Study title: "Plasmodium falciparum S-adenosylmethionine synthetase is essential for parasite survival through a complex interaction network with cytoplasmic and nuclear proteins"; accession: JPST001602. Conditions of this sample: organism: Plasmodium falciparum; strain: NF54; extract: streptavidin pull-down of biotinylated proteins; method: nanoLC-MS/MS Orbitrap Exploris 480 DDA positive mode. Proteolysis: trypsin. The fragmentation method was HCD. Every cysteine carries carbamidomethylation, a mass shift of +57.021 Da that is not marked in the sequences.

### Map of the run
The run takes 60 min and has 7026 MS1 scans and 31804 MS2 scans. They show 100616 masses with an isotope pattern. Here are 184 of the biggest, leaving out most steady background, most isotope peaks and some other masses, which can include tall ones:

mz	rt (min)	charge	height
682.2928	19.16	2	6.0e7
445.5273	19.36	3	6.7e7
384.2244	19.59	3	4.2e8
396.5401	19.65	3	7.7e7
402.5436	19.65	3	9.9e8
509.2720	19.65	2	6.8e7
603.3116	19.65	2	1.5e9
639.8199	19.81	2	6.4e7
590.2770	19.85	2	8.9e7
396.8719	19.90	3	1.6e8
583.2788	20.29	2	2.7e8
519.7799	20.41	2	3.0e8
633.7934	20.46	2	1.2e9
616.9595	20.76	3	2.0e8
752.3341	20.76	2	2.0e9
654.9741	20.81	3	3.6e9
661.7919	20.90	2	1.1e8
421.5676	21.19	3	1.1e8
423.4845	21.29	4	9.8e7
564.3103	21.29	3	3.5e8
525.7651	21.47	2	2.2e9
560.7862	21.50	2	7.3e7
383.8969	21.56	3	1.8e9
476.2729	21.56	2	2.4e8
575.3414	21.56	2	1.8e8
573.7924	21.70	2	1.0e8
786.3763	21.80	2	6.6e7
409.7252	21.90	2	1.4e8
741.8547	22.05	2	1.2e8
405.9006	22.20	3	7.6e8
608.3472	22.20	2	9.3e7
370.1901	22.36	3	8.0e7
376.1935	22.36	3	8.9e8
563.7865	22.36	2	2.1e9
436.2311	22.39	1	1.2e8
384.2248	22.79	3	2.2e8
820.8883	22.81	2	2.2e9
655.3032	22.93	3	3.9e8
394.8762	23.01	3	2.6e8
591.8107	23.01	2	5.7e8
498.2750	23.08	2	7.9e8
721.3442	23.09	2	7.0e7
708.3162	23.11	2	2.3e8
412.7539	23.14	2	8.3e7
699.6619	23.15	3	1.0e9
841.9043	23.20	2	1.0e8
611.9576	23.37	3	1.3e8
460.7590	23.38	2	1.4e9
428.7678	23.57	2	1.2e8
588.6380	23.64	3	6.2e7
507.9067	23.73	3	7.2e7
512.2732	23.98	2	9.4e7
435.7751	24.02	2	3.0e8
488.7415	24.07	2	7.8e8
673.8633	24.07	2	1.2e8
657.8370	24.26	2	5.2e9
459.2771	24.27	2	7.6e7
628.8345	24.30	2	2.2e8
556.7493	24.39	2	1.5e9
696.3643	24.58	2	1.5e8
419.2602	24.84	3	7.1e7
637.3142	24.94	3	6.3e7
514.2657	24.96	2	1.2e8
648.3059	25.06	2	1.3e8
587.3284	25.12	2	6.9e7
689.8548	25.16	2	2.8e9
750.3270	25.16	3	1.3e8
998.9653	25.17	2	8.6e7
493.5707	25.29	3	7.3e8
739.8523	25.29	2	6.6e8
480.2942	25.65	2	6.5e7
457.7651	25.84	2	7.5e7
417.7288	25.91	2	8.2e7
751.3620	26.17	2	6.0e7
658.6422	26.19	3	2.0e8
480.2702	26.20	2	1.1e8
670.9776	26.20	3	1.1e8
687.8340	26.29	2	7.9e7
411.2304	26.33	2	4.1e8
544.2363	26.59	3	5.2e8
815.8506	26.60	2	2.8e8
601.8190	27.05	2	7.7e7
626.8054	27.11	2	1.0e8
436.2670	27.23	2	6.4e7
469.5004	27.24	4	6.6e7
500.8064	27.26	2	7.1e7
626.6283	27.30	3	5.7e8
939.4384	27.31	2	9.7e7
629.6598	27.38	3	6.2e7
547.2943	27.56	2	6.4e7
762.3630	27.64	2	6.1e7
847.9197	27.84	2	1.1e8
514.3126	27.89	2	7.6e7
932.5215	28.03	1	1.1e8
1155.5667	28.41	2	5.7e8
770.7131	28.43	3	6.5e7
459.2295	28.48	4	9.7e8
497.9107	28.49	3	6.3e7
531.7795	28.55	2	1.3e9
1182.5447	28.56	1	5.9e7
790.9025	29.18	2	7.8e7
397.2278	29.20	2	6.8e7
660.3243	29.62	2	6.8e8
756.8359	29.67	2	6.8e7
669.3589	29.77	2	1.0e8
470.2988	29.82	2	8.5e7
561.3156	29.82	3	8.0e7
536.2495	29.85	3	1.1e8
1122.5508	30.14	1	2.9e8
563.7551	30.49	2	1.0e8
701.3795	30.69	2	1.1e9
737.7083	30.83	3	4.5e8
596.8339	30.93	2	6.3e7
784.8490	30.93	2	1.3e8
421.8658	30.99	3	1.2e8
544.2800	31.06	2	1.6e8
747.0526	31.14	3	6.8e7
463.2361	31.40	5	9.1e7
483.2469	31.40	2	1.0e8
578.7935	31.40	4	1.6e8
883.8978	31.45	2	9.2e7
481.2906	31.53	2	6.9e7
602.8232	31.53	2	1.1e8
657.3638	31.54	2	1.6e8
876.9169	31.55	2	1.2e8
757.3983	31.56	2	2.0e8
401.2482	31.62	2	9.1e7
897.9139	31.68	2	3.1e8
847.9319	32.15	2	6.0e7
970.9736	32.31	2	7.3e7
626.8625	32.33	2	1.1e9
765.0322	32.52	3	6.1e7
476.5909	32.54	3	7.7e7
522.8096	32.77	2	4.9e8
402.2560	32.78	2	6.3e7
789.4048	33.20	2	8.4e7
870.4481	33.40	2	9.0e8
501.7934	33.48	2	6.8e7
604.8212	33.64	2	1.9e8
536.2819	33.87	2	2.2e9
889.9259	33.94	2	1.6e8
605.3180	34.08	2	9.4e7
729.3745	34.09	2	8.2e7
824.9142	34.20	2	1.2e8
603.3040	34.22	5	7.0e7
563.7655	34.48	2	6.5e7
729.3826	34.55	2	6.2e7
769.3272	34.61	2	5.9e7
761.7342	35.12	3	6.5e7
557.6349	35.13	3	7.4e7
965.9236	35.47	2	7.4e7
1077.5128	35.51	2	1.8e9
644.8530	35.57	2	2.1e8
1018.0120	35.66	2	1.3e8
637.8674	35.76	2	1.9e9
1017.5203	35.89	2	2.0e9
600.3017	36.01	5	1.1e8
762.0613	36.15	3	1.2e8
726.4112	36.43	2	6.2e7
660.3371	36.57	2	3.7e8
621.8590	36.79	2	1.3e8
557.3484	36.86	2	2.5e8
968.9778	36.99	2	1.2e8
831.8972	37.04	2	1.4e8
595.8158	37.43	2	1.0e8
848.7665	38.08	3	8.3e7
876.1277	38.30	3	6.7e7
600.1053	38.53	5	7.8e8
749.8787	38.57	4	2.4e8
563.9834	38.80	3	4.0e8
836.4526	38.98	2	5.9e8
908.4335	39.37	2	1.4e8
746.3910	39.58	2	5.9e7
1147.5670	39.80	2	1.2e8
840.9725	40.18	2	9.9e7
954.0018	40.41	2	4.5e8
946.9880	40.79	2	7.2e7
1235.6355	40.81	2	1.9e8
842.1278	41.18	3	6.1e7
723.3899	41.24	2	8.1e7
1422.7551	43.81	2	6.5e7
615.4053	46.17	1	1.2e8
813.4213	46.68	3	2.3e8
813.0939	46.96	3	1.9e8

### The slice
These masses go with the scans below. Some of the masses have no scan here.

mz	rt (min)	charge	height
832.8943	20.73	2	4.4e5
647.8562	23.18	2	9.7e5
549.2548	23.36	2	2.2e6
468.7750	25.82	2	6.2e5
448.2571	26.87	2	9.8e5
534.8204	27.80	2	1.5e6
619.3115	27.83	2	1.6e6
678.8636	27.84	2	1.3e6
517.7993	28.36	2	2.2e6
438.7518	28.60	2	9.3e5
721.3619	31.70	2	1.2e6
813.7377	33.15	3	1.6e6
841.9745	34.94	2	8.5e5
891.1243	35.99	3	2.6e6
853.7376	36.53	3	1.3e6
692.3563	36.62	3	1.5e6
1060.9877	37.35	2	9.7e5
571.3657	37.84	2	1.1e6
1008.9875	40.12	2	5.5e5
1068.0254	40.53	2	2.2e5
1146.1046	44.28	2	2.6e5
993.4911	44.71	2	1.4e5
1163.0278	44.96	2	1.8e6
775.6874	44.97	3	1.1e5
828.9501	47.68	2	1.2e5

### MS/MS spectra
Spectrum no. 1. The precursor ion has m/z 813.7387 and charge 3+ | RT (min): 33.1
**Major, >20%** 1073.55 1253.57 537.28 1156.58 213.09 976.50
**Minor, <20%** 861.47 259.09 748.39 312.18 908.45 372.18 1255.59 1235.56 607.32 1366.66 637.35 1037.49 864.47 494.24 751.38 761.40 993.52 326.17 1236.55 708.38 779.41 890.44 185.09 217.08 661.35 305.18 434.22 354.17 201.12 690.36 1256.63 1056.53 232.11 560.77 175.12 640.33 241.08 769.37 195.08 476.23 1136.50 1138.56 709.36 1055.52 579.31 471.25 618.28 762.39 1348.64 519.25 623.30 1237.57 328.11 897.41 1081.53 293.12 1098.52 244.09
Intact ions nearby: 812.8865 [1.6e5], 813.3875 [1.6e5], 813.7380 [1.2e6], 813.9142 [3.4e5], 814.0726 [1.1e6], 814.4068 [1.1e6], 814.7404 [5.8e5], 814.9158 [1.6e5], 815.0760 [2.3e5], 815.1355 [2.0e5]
Likeliest peptide: ENLHLTAEETDIPDLSNLESAK
Certainty: 99%
Annotation: 305.18 -> y3, 434.22 -> y4, 661.35 -> y6, 748.39 -> y7, 861.47 -> y8, 976.50 -> y9, 1073.55 -> y10, 537.28 -> y10++, 244.09 -> b2, 494.24 -> b4, 607.32 -> b5, 708.38 -> b6, 779.41 -> b7, 908.45 -> b8, 1037.49 -> b9, 519.25 -> b9++, 1253.57 -> b11, 1366.66 -> b12, 201.12 -> y2-NH3, 1056.53 -> y10-NH3, 476.23 -> b4-H2O, 690.36 -> b6-H2O, 761.40 -> b7-H2O, 890.44 -> b8-H2O, 560.77 -> b10-H2O++, 1235.56 -> b11-H2O, 1236.55 -> b11-NH3, 618.28 -> b11-H2O++, 1348.64 -> b12-H2O, 185.09 -> internal PD-CO, 213.09 -> internal PD, 217.08 -> internal TD, 241.08 -> internal EE-H2O, 259.09 -> internal EE, 326.17 -> internal DIP, 640.33 -> internal PDLSNL

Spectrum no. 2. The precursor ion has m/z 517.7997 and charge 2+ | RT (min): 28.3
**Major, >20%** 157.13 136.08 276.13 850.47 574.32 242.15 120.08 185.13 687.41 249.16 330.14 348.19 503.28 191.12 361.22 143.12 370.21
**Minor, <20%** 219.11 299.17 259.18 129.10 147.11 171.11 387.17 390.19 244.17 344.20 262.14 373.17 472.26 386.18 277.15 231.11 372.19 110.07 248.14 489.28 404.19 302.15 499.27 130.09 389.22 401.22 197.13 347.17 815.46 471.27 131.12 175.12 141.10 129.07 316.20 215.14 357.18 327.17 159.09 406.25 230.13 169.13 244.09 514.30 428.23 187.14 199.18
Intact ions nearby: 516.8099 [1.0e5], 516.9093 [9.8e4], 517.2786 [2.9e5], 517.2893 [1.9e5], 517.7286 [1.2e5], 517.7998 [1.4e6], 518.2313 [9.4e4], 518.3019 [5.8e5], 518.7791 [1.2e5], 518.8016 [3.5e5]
Likeliest peptide: AIYLALQDK
Certainty: 99%
Annotation: 147.11 -> y1, 262.14 -> y2, 390.19 -> y3, 503.28 -> y4, 574.32 -> y5, 687.41 -> y6, 850.47 -> y7, 185.13 -> b2, 348.19 -> b3, 129.10 -> y1-H2O, 130.09 -> y1-NH3, 372.19 -> y3-H2O, 373.17 -> y3-NH3, 514.30 -> b5-H2O, 157.13 -> a2, 242.15 -> internal LQ, 244.09 -> internal QD, 249.16 -> internal IY-CO, 277.15 -> internal IY, 357.18 -> internal LQD, 136.08 -> imm. Y

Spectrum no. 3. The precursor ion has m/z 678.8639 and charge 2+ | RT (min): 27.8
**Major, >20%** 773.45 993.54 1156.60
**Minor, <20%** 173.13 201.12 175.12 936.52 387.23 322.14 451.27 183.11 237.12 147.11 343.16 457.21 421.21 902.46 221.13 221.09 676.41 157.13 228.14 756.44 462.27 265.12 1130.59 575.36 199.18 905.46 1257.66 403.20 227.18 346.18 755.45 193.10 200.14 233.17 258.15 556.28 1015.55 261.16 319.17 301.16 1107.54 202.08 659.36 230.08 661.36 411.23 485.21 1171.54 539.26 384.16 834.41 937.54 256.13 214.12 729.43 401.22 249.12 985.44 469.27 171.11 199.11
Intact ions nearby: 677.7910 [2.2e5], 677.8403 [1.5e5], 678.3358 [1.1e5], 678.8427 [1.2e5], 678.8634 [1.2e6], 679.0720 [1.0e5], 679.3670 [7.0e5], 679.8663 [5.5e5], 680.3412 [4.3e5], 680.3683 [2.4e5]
Likeliest peptide: VTYGYPTLSTVR
Certainty: 99%
Annotation: 175.12 -> y1, 462.27 -> y4, 575.36 -> y5, 676.41 -> y6, 773.45 -> y7, 387.23 -> y7++, 936.52 -> y8, 993.54 -> y9, 1156.60 -> y10, 1257.66 -> y11, 201.12 -> b2, 421.21 -> b4, 659.36 -> y6-NH3, 755.45 -> y7-H2O, 756.44 -> y7-NH3, 183.11 -> b2-H2O, 346.18 -> b3-H2O, 403.20 -> b4-H2O, 173.13 -> a2, 171.11 -> internal PT-CO, 193.10 -> internal YG-CO, 199.11 -> internal PT, 221.09 -> internal YG, 237.12 -> internal TY-CO, 265.12 -> internal TY, 322.14 -> internal TYG, 384.16 -> internal YGY, 485.21 -> internal TYGY

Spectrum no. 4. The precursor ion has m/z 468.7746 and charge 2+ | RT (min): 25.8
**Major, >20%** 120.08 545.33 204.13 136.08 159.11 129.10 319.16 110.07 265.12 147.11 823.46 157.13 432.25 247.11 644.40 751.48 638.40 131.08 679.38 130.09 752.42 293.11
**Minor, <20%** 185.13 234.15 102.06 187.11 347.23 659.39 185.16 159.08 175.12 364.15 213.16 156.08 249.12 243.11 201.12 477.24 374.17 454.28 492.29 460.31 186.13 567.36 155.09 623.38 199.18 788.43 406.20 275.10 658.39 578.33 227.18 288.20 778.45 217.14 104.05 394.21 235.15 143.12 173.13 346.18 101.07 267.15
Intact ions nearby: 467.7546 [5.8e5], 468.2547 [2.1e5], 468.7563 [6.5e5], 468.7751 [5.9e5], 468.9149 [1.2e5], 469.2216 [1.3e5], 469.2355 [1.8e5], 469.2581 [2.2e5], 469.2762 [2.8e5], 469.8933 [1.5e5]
Likeliest peptide: IAEYLLSK
Certainty: 99%
Annotation: 147.11 -> y1, 234.15 -> y2, 347.23 -> y3, 460.31 -> y4, 623.38 -> y5, 752.42 -> y6, 823.46 -> y7, 185.13 -> b2, 477.24 -> b4, 129.10 -> y1-H2O, 130.09 -> y1-NH3, 157.13 -> a2, 364.15 -> internal AEY, 406.20 -> internal EYL, 102.06 -> imm. E, 136.08 -> imm. Y

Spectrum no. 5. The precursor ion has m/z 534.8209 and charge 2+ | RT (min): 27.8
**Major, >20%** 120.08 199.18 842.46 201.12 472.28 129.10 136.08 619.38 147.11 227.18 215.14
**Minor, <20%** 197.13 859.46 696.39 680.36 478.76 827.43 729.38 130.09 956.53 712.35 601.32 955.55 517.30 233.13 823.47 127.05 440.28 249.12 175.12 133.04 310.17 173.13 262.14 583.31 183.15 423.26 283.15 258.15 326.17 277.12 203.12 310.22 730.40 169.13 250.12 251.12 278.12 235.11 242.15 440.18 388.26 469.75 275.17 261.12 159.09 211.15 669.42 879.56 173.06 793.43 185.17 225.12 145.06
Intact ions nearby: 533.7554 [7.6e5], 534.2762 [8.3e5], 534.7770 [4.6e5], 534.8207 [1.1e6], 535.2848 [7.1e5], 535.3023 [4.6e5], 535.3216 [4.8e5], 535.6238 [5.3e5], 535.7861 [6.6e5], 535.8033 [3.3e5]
Likeliest peptide: ILLQEPLDK
Certainty: 99%
Annotation: 147.11 -> y1, 262.14 -> y2, 472.28 -> y4, 601.32 -> y5, 729.38 -> y6, 842.46 -> y7, 955.55 -> y8, 227.18 -> b2, 129.10 -> y1-H2O, 130.09 -> y1-NH3, 583.31 -> y5-H2O, 712.35 -> y6-NH3, 199.18 -> a2, 326.17 -> internal PLD

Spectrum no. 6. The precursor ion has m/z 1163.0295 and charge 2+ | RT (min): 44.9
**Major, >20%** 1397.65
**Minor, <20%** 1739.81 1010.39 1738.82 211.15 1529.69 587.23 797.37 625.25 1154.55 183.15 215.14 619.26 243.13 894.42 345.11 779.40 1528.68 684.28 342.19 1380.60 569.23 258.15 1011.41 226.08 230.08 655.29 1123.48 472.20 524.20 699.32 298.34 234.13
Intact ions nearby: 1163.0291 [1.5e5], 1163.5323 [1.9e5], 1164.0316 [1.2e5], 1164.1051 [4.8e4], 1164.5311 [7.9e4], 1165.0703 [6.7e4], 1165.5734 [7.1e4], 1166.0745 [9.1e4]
Likeliest peptide: IENDDPLMPFMQDFEDIQK
Certainty: 90%
Annotation: 779.40 -> y6, 894.42 -> y7, 1397.65 -> y11, 699.32 -> y11++, 1528.68 -> y12, 1738.82 -> y14, 243.13 -> b2, 472.20 -> b4, 587.23 -> b5, 684.28 -> b6, 797.37 -> b7, 258.15 -> y2-NH3, 1380.60 -> y11-NH3, 569.23 -> b5-H2O, 215.14 -> a2, 183.15 -> internal PL-CO, 211.15 -> internal PL, 230.08 -> internal ND, 342.19 -> internal PLM, 345.11 -> internal NDD, 1529.69 -> y12 M+1

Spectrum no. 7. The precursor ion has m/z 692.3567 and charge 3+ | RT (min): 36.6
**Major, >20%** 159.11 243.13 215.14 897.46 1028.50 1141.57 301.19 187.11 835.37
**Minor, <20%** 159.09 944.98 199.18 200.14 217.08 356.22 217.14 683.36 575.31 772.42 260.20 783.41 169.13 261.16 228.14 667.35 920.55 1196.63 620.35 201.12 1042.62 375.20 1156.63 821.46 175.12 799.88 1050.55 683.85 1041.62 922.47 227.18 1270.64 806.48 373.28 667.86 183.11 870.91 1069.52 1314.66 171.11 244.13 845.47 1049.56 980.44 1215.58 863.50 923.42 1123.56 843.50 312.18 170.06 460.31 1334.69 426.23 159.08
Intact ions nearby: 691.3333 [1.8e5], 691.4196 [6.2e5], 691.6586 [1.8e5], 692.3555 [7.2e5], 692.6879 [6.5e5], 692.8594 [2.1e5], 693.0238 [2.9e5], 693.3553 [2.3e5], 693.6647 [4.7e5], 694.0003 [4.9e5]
Likeliest peptide: SVSEEPLHFEVFVSLNNK
Certainty: 99%
Annotation: 261.16 -> y2, 375.20 -> y3, 575.31 -> y5, 821.46 -> y7, 1049.56 -> y9, 1196.63 -> y10, 667.35 -> y11++, 772.42 -> y13++, 944.98 -> y16++, 187.11 -> b2, 244.13 -> y2-NH3, 159.11 -> a2

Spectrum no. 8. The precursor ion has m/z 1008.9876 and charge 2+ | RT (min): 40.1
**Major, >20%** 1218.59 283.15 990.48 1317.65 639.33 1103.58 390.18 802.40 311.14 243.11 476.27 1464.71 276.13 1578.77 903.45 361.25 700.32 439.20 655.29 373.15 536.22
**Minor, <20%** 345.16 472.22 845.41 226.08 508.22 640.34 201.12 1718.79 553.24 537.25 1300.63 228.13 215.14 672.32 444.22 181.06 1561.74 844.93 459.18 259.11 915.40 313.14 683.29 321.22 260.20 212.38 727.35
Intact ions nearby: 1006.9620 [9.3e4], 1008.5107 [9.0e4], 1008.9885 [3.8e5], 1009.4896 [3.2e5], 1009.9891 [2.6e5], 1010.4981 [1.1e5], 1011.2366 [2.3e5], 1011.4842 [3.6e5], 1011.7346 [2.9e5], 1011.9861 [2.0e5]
Likeliest peptide: YFQNFVDLSTYYDTLK
Certainty: 99%
Annotation: 260.20 -> y2, 361.25 -> y3, 476.27 -> y4, 639.33 -> y5, 802.40 -> y6, 903.45 -> y7, 990.48 -> y8, 1103.58 -> y9, 1218.59 -> y10, 1317.65 -> y11, 1464.71 -> y12, 1578.77 -> y13, 311.14 -> b2, 439.20 -> b3, 553.24 -> b4, 700.32 -> b5, 1300.63 -> y11-NH3, 1561.74 -> y13-NH3, 845.41 -> y14-NH3++, 536.22 -> b4-NH3, 683.29 -> b5-NH3, 283.15 -> a2, 672.32 -> a5, 201.12 -> internal LS, 215.14 -> internal TL, 243.11 -> internal QN, 276.13 -> internal FQ, 390.18 -> internal FQN, 537.25 -> internal FQNF

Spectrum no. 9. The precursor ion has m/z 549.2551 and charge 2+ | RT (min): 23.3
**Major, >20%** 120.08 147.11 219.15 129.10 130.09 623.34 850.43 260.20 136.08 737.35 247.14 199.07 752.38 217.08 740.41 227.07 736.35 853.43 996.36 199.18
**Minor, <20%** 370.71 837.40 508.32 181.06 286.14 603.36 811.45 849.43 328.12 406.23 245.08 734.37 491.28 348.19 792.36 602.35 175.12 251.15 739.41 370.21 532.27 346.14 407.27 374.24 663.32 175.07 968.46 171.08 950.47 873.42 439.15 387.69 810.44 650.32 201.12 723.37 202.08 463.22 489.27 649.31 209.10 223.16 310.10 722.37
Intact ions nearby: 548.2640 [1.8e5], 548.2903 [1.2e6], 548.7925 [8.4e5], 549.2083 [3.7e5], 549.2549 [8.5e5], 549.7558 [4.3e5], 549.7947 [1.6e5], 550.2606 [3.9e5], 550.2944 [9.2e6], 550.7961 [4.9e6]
Likeliest peptide: EDTEDTFLK
Certainty: 99%
Annotation: 147.11 -> y1, 260.20 -> y2, 407.27 -> y3, 508.32 -> y4, 623.34 -> y5, 752.38 -> y6, 853.43 -> y7, 968.46 -> y8, 245.08 -> b2, 129.10 -> y1-H2O, 130.09 -> y1-NH3, 491.28 -> y4-NH3, 734.37 -> y6-H2O, 227.07 -> b2-H2O, 328.12 -> b3-H2O, 217.08 -> a2, 120.08 -> imm. F
Apparently also in the isolation window: FVISSVDNSK, 2+, precursor 548.29. Ions: 247.14 -> b2, 348.19 -> y3, 463.22 -> y4, 649.31 -> y6, 736.35 -> y7

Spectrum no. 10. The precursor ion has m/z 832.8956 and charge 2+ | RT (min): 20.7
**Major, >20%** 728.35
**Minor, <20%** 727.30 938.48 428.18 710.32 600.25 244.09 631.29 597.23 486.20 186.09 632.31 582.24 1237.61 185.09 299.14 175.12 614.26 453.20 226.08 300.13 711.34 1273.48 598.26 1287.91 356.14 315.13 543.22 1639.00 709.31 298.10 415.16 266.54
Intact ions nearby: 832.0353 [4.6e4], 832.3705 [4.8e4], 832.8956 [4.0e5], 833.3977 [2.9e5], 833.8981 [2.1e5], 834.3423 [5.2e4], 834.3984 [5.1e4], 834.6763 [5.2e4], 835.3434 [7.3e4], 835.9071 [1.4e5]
Likeliest peptide: (ac)-AANEGNQPIPPEEEK
Certainty: 90%
Annotation: 631.29 -> y5, 728.35 -> y6, 938.48 -> y8, 1237.61 -> y11, 185.09 -> b2, 299.14 -> b3, 428.18 -> b4, 727.30 -> b7, 186.09 -> internal AN, 226.08 -> internal NE-H2O, 244.09 -> internal NE, 300.13 -> internal GNQ, 315.13 -> internal ANE, 453.20 -> internal PPEE, 582.24 -> internal PPEEE

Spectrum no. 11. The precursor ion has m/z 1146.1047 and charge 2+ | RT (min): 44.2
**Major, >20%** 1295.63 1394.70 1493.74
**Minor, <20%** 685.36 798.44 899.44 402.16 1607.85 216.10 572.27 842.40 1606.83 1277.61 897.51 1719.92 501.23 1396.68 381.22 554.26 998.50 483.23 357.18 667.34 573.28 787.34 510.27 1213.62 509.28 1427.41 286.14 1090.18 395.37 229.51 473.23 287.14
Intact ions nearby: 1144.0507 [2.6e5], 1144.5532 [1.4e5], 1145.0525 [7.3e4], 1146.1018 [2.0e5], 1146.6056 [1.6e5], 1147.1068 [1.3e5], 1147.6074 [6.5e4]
Likeliest peptide: SQADVALLVVPAEVGGFEGAFSK
Certainty: 99%
Annotation: 381.22 -> y3, 509.28 -> y5, 842.40 -> y8, 899.44 -> y9, 998.50 -> y10, 1295.63 -> y13, 1394.70 -> y14, 1493.74 -> y15, 1606.83 -> y16, 1719.92 -> y17, 216.10 -> b2, 287.14 -> b3, 402.16 -> b4, 501.23 -> b5, 572.27 -> b6, 685.36 -> b7, 798.44 -> b8, 897.51 -> b9, 1277.61 -> y13-H2O, 483.23 -> b5-H2O, 554.26 -> b6-H2O, 667.34 -> b7-H2O, 286.14 -> internal ADV, 357.18 -> internal ADVA, 1607.85 -> y16 M+1

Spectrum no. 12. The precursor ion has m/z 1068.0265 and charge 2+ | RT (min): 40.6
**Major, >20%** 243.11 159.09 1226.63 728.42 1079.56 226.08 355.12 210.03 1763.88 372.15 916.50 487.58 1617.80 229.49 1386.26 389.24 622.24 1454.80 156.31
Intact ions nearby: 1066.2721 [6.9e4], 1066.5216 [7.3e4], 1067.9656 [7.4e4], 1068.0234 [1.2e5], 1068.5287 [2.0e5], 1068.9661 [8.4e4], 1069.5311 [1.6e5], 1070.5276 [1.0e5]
Likeliest peptide: NQEFYNLFYTSPIEIEK
Certainty: 90%
Annotation: 389.24 -> y3, 728.42 -> y6, 916.50 -> y8, 1079.56 -> y9, 1226.63 -> y10, 1763.88 -> y14, 243.11 -> b2, 372.15 -> b3, 226.08 -> b2-NH3, 355.12 -> b3-NH3

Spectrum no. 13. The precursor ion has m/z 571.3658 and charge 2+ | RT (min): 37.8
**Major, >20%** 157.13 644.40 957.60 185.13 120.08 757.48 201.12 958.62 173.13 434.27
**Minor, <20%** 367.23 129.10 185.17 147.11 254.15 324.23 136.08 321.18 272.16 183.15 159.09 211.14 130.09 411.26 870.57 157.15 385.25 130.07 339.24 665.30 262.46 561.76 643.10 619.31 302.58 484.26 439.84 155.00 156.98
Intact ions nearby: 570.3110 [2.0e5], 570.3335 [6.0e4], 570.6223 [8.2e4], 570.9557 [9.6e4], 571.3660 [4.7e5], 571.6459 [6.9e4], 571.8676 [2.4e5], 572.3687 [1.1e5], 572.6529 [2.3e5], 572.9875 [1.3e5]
Likeliest peptide: AISIIPIISSK
Certainty: 99%
Annotation: 147.11 -> y1, 321.18 -> y3, 434.27 -> y4, 644.40 -> y6, 757.48 -> y7, 870.57 -> y8, 957.60 -> y9, 185.13 -> b2, 272.16 -> b3, 385.25 -> b4, 129.10 -> y1-H2O, 130.09 -> y1-NH3, 254.15 -> b3-H2O, 367.23 -> b4-H2O, 157.13 -> a2, 173.13 -> internal IS-CO, 183.15 -> internal IP-CO, 201.12 -> internal IS, 211.14 -> internal IP, 324.23 -> internal IIP, 411.26 -> internal SIIP

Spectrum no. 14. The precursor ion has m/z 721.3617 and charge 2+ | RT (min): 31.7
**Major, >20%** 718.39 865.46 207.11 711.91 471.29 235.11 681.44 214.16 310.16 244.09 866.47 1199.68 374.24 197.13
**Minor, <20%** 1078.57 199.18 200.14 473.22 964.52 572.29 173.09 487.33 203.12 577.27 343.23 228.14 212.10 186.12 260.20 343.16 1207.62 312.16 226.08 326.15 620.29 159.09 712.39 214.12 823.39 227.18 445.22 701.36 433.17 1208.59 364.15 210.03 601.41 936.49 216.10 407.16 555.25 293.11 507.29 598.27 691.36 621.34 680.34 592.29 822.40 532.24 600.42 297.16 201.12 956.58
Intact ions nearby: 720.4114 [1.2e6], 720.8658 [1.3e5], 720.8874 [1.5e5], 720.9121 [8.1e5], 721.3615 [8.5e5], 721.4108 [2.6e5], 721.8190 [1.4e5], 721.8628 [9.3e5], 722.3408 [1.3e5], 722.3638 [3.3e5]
Likeliest peptide: AYENVFPNNFVK
Certainty: 99%
Annotation: 507.29 -> y4, 621.34 -> y5, 718.39 -> y6, 865.46 -> y7, 964.52 -> y8, 1078.57 -> y9, 1207.62 -> y10, 235.11 -> b2, 364.15 -> b3, 577.27 -> b5, 701.36 -> y6-NH3, 207.11 -> a2, 326.15 -> internal PNN, 343.16 -> internal ENV, 407.16 -> internal YEN, 473.22 -> internal FPNN, 572.29 -> internal PNNFV

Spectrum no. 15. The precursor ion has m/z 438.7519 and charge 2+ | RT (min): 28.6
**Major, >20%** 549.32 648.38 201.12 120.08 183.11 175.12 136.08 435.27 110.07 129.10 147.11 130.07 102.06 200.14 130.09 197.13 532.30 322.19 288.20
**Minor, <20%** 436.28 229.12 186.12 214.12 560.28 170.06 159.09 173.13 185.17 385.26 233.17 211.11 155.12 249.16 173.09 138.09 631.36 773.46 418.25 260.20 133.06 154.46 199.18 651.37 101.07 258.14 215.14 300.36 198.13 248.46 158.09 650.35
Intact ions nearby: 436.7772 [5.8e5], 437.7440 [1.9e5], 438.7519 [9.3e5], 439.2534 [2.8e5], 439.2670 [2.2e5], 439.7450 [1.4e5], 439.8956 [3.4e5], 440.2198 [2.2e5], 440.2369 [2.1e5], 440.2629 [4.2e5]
Likeliest peptide: EVVNFLR
Certainty: 99%
Annotation: 175.12 -> y1, 288.20 -> y2, 435.27 -> y3, 549.32 -> y4, 648.38 -> y5, 229.12 -> b2, 158.09 -> y1-NH3, 418.25 -> y3-NH3, 631.36 -> y5-NH3, 211.11 -> b2-H2O, 102.06 -> a1, 201.12 -> a2, 186.12 -> internal VN-CO, 214.12 -> internal VN, 120.08 -> imm. F

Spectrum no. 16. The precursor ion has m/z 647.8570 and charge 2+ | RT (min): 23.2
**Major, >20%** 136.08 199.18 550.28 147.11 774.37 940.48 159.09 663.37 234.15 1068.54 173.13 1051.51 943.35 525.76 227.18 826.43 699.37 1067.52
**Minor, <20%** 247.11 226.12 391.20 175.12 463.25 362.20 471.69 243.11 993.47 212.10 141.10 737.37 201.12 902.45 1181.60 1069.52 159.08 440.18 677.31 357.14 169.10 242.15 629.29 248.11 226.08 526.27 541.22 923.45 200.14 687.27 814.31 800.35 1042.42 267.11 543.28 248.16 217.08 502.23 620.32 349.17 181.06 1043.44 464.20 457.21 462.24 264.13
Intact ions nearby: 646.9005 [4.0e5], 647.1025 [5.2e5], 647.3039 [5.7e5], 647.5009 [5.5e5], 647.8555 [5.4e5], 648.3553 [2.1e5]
Likeliest peptide: ILQNYISTSQK
Certainty: 99%
Annotation: 147.11 -> y1, 362.20 -> y3, 463.25 -> y4, 550.28 -> y5, 663.37 -> y6, 826.43 -> y7, 940.48 -> y8, 1068.54 -> y9, 1181.60 -> y10, 227.18 -> b2, 923.45 -> y8-NH3, 1051.51 -> y9-NH3, 525.76 -> y9-H2O++, 199.18 -> a2, 173.13 -> internal IS-CO, 201.12 -> internal IS, 243.11 -> internal QN, 136.08 -> imm. Y

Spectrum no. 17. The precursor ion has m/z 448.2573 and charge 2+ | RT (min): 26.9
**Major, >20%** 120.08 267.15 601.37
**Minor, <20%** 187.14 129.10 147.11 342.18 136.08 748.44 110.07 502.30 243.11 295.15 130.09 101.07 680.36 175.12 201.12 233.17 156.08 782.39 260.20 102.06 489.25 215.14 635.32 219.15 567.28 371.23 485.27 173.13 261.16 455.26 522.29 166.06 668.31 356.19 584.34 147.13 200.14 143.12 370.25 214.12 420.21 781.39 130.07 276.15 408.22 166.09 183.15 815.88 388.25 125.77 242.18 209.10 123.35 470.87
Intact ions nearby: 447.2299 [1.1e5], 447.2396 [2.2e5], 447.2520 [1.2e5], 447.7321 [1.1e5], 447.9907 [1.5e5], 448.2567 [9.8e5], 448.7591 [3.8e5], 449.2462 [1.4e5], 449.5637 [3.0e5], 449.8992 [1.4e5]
Likeliest peptide: FFVNQIK
Certainty: 99%
Annotation: 147.11 -> y1, 260.20 -> y2, 388.25 -> y3, 502.30 -> y4, 601.37 -> y5, 748.44 -> y6, 295.15 -> b2, 129.10 -> y1-H2O, 130.09 -> y1-NH3, 242.18 -> y2-H2O, 370.25 -> y3-H2O, 371.23 -> y3-NH3, 485.27 -> y4-NH3, 584.34 -> y5-NH3, 267.15 -> a2, 214.12 -> internal VN, 243.11 -> internal NQ, 342.18 -> internal VNQ, 356.19 -> internal NQI, 455.26 -> internal VNQI, 489.25 -> internal FVNQ, 101.07 -> imm. Q, 120.08 -> imm. F

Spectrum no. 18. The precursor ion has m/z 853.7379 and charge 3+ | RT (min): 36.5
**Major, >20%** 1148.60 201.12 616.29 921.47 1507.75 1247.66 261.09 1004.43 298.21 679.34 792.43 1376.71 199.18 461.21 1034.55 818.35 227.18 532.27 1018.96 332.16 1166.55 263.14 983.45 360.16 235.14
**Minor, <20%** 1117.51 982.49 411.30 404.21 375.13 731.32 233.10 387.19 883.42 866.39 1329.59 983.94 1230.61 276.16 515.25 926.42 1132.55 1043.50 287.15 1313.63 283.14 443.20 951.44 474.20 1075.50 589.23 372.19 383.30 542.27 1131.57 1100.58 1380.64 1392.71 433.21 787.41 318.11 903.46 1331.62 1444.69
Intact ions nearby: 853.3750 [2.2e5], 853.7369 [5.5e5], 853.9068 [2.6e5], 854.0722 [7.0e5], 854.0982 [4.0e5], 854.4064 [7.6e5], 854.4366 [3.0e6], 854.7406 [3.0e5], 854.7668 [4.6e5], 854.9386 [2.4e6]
Likeliest peptide: NKEPLDEGVMTDLLWSDPNEEK
Certainty: 90%
Annotation: 276.16 -> y2, 616.29 -> y5, 731.32 -> y6, 818.35 -> y7, 1004.43 -> y8, 1117.51 -> y9, 1230.61 -> y10, 372.19 -> b3, 883.42 -> b8, 982.49 -> b9, 1329.59 -> b12, 387.19 -> y3-H2O, 679.34 -> b6-H2O, 866.39 -> b8-NH3, 433.21 -> b8-H2O++, 332.16 -> internal VMT, 461.21 -> internal MTDL

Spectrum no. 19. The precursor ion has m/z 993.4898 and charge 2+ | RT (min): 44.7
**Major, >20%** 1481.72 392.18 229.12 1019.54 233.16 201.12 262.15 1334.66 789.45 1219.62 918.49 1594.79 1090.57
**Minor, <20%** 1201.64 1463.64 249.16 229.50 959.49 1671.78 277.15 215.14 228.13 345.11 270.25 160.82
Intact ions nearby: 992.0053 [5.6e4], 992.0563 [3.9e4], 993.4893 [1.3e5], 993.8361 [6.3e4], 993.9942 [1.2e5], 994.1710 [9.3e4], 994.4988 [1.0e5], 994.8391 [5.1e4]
Likeliest peptide: DIYIFDEATESLDLVSR
Certainty: 99%
Annotation: 262.15 -> y2, 789.45 -> y7, 918.49 -> y8, 1019.54 -> y9, 1090.57 -> y10, 1219.62 -> y11, 1334.66 -> y12, 1481.72 -> y13, 1594.79 -> y14, 229.12 -> b2, 392.18 -> b3, 201.12 -> a2, 249.16 -> internal IY-CO, 277.15 -> internal IY

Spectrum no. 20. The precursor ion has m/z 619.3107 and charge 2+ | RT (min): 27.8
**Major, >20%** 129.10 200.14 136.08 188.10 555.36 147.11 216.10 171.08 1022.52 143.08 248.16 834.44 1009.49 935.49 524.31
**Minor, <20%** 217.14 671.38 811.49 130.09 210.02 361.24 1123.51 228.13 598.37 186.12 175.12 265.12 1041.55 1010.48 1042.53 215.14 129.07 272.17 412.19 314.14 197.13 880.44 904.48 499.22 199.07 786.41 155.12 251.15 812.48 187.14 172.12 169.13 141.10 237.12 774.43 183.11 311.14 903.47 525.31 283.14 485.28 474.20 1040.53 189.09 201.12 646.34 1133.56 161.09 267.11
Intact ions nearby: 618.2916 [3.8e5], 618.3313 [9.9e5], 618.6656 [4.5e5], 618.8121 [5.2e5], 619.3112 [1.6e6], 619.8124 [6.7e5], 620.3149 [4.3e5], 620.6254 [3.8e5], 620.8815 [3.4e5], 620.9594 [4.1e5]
Likeliest peptide: NTSTYFYLTK
Certainty: 99%
Annotation: 147.11 -> y1, 248.16 -> y2, 361.24 -> y3, 524.31 -> y4, 671.38 -> y5, 834.44 -> y6, 935.49 -> y7, 1022.52 -> y8, 216.10 -> b2, 129.10 -> y1-H2O, 130.09 -> y1-NH3, 199.07 -> b2-NH3, 188.10 -> a2, 412.19 -> internal TYF, 474.20 -> internal YFY, 499.22 -> internal STYF, 136.08 -> imm. Y

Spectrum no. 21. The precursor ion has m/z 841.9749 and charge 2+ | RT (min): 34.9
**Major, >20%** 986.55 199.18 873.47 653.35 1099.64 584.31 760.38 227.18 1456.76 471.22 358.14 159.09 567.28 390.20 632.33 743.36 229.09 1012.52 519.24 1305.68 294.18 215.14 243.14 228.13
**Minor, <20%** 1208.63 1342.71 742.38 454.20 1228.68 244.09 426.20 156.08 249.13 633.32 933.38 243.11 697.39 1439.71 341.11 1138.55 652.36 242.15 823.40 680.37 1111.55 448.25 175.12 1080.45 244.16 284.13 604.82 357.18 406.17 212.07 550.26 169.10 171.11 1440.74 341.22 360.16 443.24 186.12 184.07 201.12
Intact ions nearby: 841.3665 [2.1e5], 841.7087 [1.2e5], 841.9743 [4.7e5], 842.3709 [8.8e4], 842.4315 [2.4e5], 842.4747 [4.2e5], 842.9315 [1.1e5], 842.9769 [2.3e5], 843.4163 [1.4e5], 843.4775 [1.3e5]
Likeliest peptide: IINNEIIIQLENEK
Certainty: 99%
Annotation: 390.20 -> y3, 519.24 -> y4, 632.33 -> y5, 760.38 -> y6, 873.47 -> y7, 986.55 -> y8, 1099.64 -> y9, 1228.68 -> y10, 1456.76 -> y12, 227.18 -> b2, 341.22 -> b3, 584.31 -> b5, 697.39 -> b6, 742.38 -> y6-H2O, 743.36 -> y6-NH3, 567.28 -> b5-NH3, 680.37 -> b6-NH3, 199.18 -> a2, 215.14 -> internal EI-CO, 228.13 -> internal IN, 229.09 -> internal NN, 242.15 -> internal IQ, 243.14 -> internal EI, 244.09 -> internal NE, 357.18 -> internal NEI, 358.14 -> internal NNE, 471.22 -> internal INNE

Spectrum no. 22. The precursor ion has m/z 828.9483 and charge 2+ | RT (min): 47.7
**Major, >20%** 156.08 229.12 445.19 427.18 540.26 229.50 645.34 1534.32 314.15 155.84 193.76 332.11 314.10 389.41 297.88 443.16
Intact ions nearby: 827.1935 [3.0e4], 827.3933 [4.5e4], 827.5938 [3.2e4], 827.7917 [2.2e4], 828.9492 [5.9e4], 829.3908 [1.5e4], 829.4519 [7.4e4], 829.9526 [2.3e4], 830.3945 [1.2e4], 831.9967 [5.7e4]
Likeliest peptide: IDESLIIDIAFLGTH
Certainty: 85%
Annotation: 156.08 -> y1, 314.15 -> y3, 645.34 -> y6, 229.12 -> b2, 445.19 -> b4, 427.18 -> b4-H2O, 540.26 -> b5-H2O, 314.10 -> internal DES-H2O, 332.11 -> internal DES

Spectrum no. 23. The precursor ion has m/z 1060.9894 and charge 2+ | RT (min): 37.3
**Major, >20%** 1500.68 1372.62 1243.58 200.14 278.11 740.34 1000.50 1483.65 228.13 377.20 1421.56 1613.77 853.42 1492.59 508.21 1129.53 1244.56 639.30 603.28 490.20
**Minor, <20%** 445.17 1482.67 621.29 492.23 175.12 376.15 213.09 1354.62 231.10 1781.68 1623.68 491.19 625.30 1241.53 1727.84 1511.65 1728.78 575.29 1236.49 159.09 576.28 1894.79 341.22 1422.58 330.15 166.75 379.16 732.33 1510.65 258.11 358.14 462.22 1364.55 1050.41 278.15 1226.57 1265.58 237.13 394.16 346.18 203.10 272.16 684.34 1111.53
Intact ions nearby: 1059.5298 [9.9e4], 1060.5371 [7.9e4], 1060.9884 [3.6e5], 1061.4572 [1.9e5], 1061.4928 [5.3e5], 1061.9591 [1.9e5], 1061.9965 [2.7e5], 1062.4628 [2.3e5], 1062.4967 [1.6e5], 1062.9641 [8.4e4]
Likeliest peptide: ETYNIQENEFLTFDAMR
Certainty: 99%
Annotation: 175.12 -> y1, 377.20 -> y3, 492.23 -> y4, 639.30 -> y5, 740.34 -> y6, 853.42 -> y7, 1000.50 -> y8, 1129.53 -> y9, 1243.58 -> y10, 1372.62 -> y11, 1500.68 -> y12, 1613.77 -> y13, 231.10 -> b2, 394.16 -> b3, 508.21 -> b4, 621.29 -> b5, 1482.67 -> b12, 1111.53 -> y9-H2O, 1226.57 -> y10-NH3, 1354.62 -> y11-H2O, 1483.65 -> y12-NH3, 213.09 -> b2-H2O, 376.15 -> b3-H2O, 490.20 -> b4-H2O, 491.19 -> b4-NH3, 603.28 -> b5-H2O, 732.33 -> b6-NH3, 203.10 -> a2, 200.14 -> internal NI-CO, 228.13 -> internal NI, 258.11 -> internal QE, 278.11 -> internal YN, 379.16 -> internal TYN

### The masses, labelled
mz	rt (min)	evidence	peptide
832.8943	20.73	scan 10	(ac)-AANEGNQPIPPEEEK
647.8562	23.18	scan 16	ILQNYISTSQK
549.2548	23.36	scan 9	EDTEDTFLK
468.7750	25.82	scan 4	IAEYLLSK
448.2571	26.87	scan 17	FFVNQIK
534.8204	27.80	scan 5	ILLQEPLDK
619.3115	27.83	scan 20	NTSTYFYLTK
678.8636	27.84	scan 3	VTYGYPTLSTVR
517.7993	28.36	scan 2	AIYLALQDK
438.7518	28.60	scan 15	EVVNFLR
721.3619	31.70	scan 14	AYENVFPNNFVK
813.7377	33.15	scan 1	ENLHLTAEETDIPDLSNLESAK
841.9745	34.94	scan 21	IINNEIIIQLENEK
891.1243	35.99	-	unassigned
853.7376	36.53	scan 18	NKEPLDEGVMTDLLWSDPNEEK
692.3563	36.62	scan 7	SVSEEPLHFEVFVSLNNK
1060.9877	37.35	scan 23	ETYNIQENEFLTFDAMR
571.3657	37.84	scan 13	AISIIPIISSK
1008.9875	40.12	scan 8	YFQNFVDLSTYYDTLK
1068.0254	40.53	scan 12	NQEFYNLFYTSPIEIEK
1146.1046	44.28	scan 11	SQADVALLVVPAEVGGFEGAFSK
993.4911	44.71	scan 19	DIYIFDEATESLDLVSR
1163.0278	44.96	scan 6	IENDDPLMPFMQDFEDIQK
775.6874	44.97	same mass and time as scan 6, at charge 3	IENDDPLMPFMQDFEDIQK
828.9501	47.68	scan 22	IDESLIIDIAFLGTH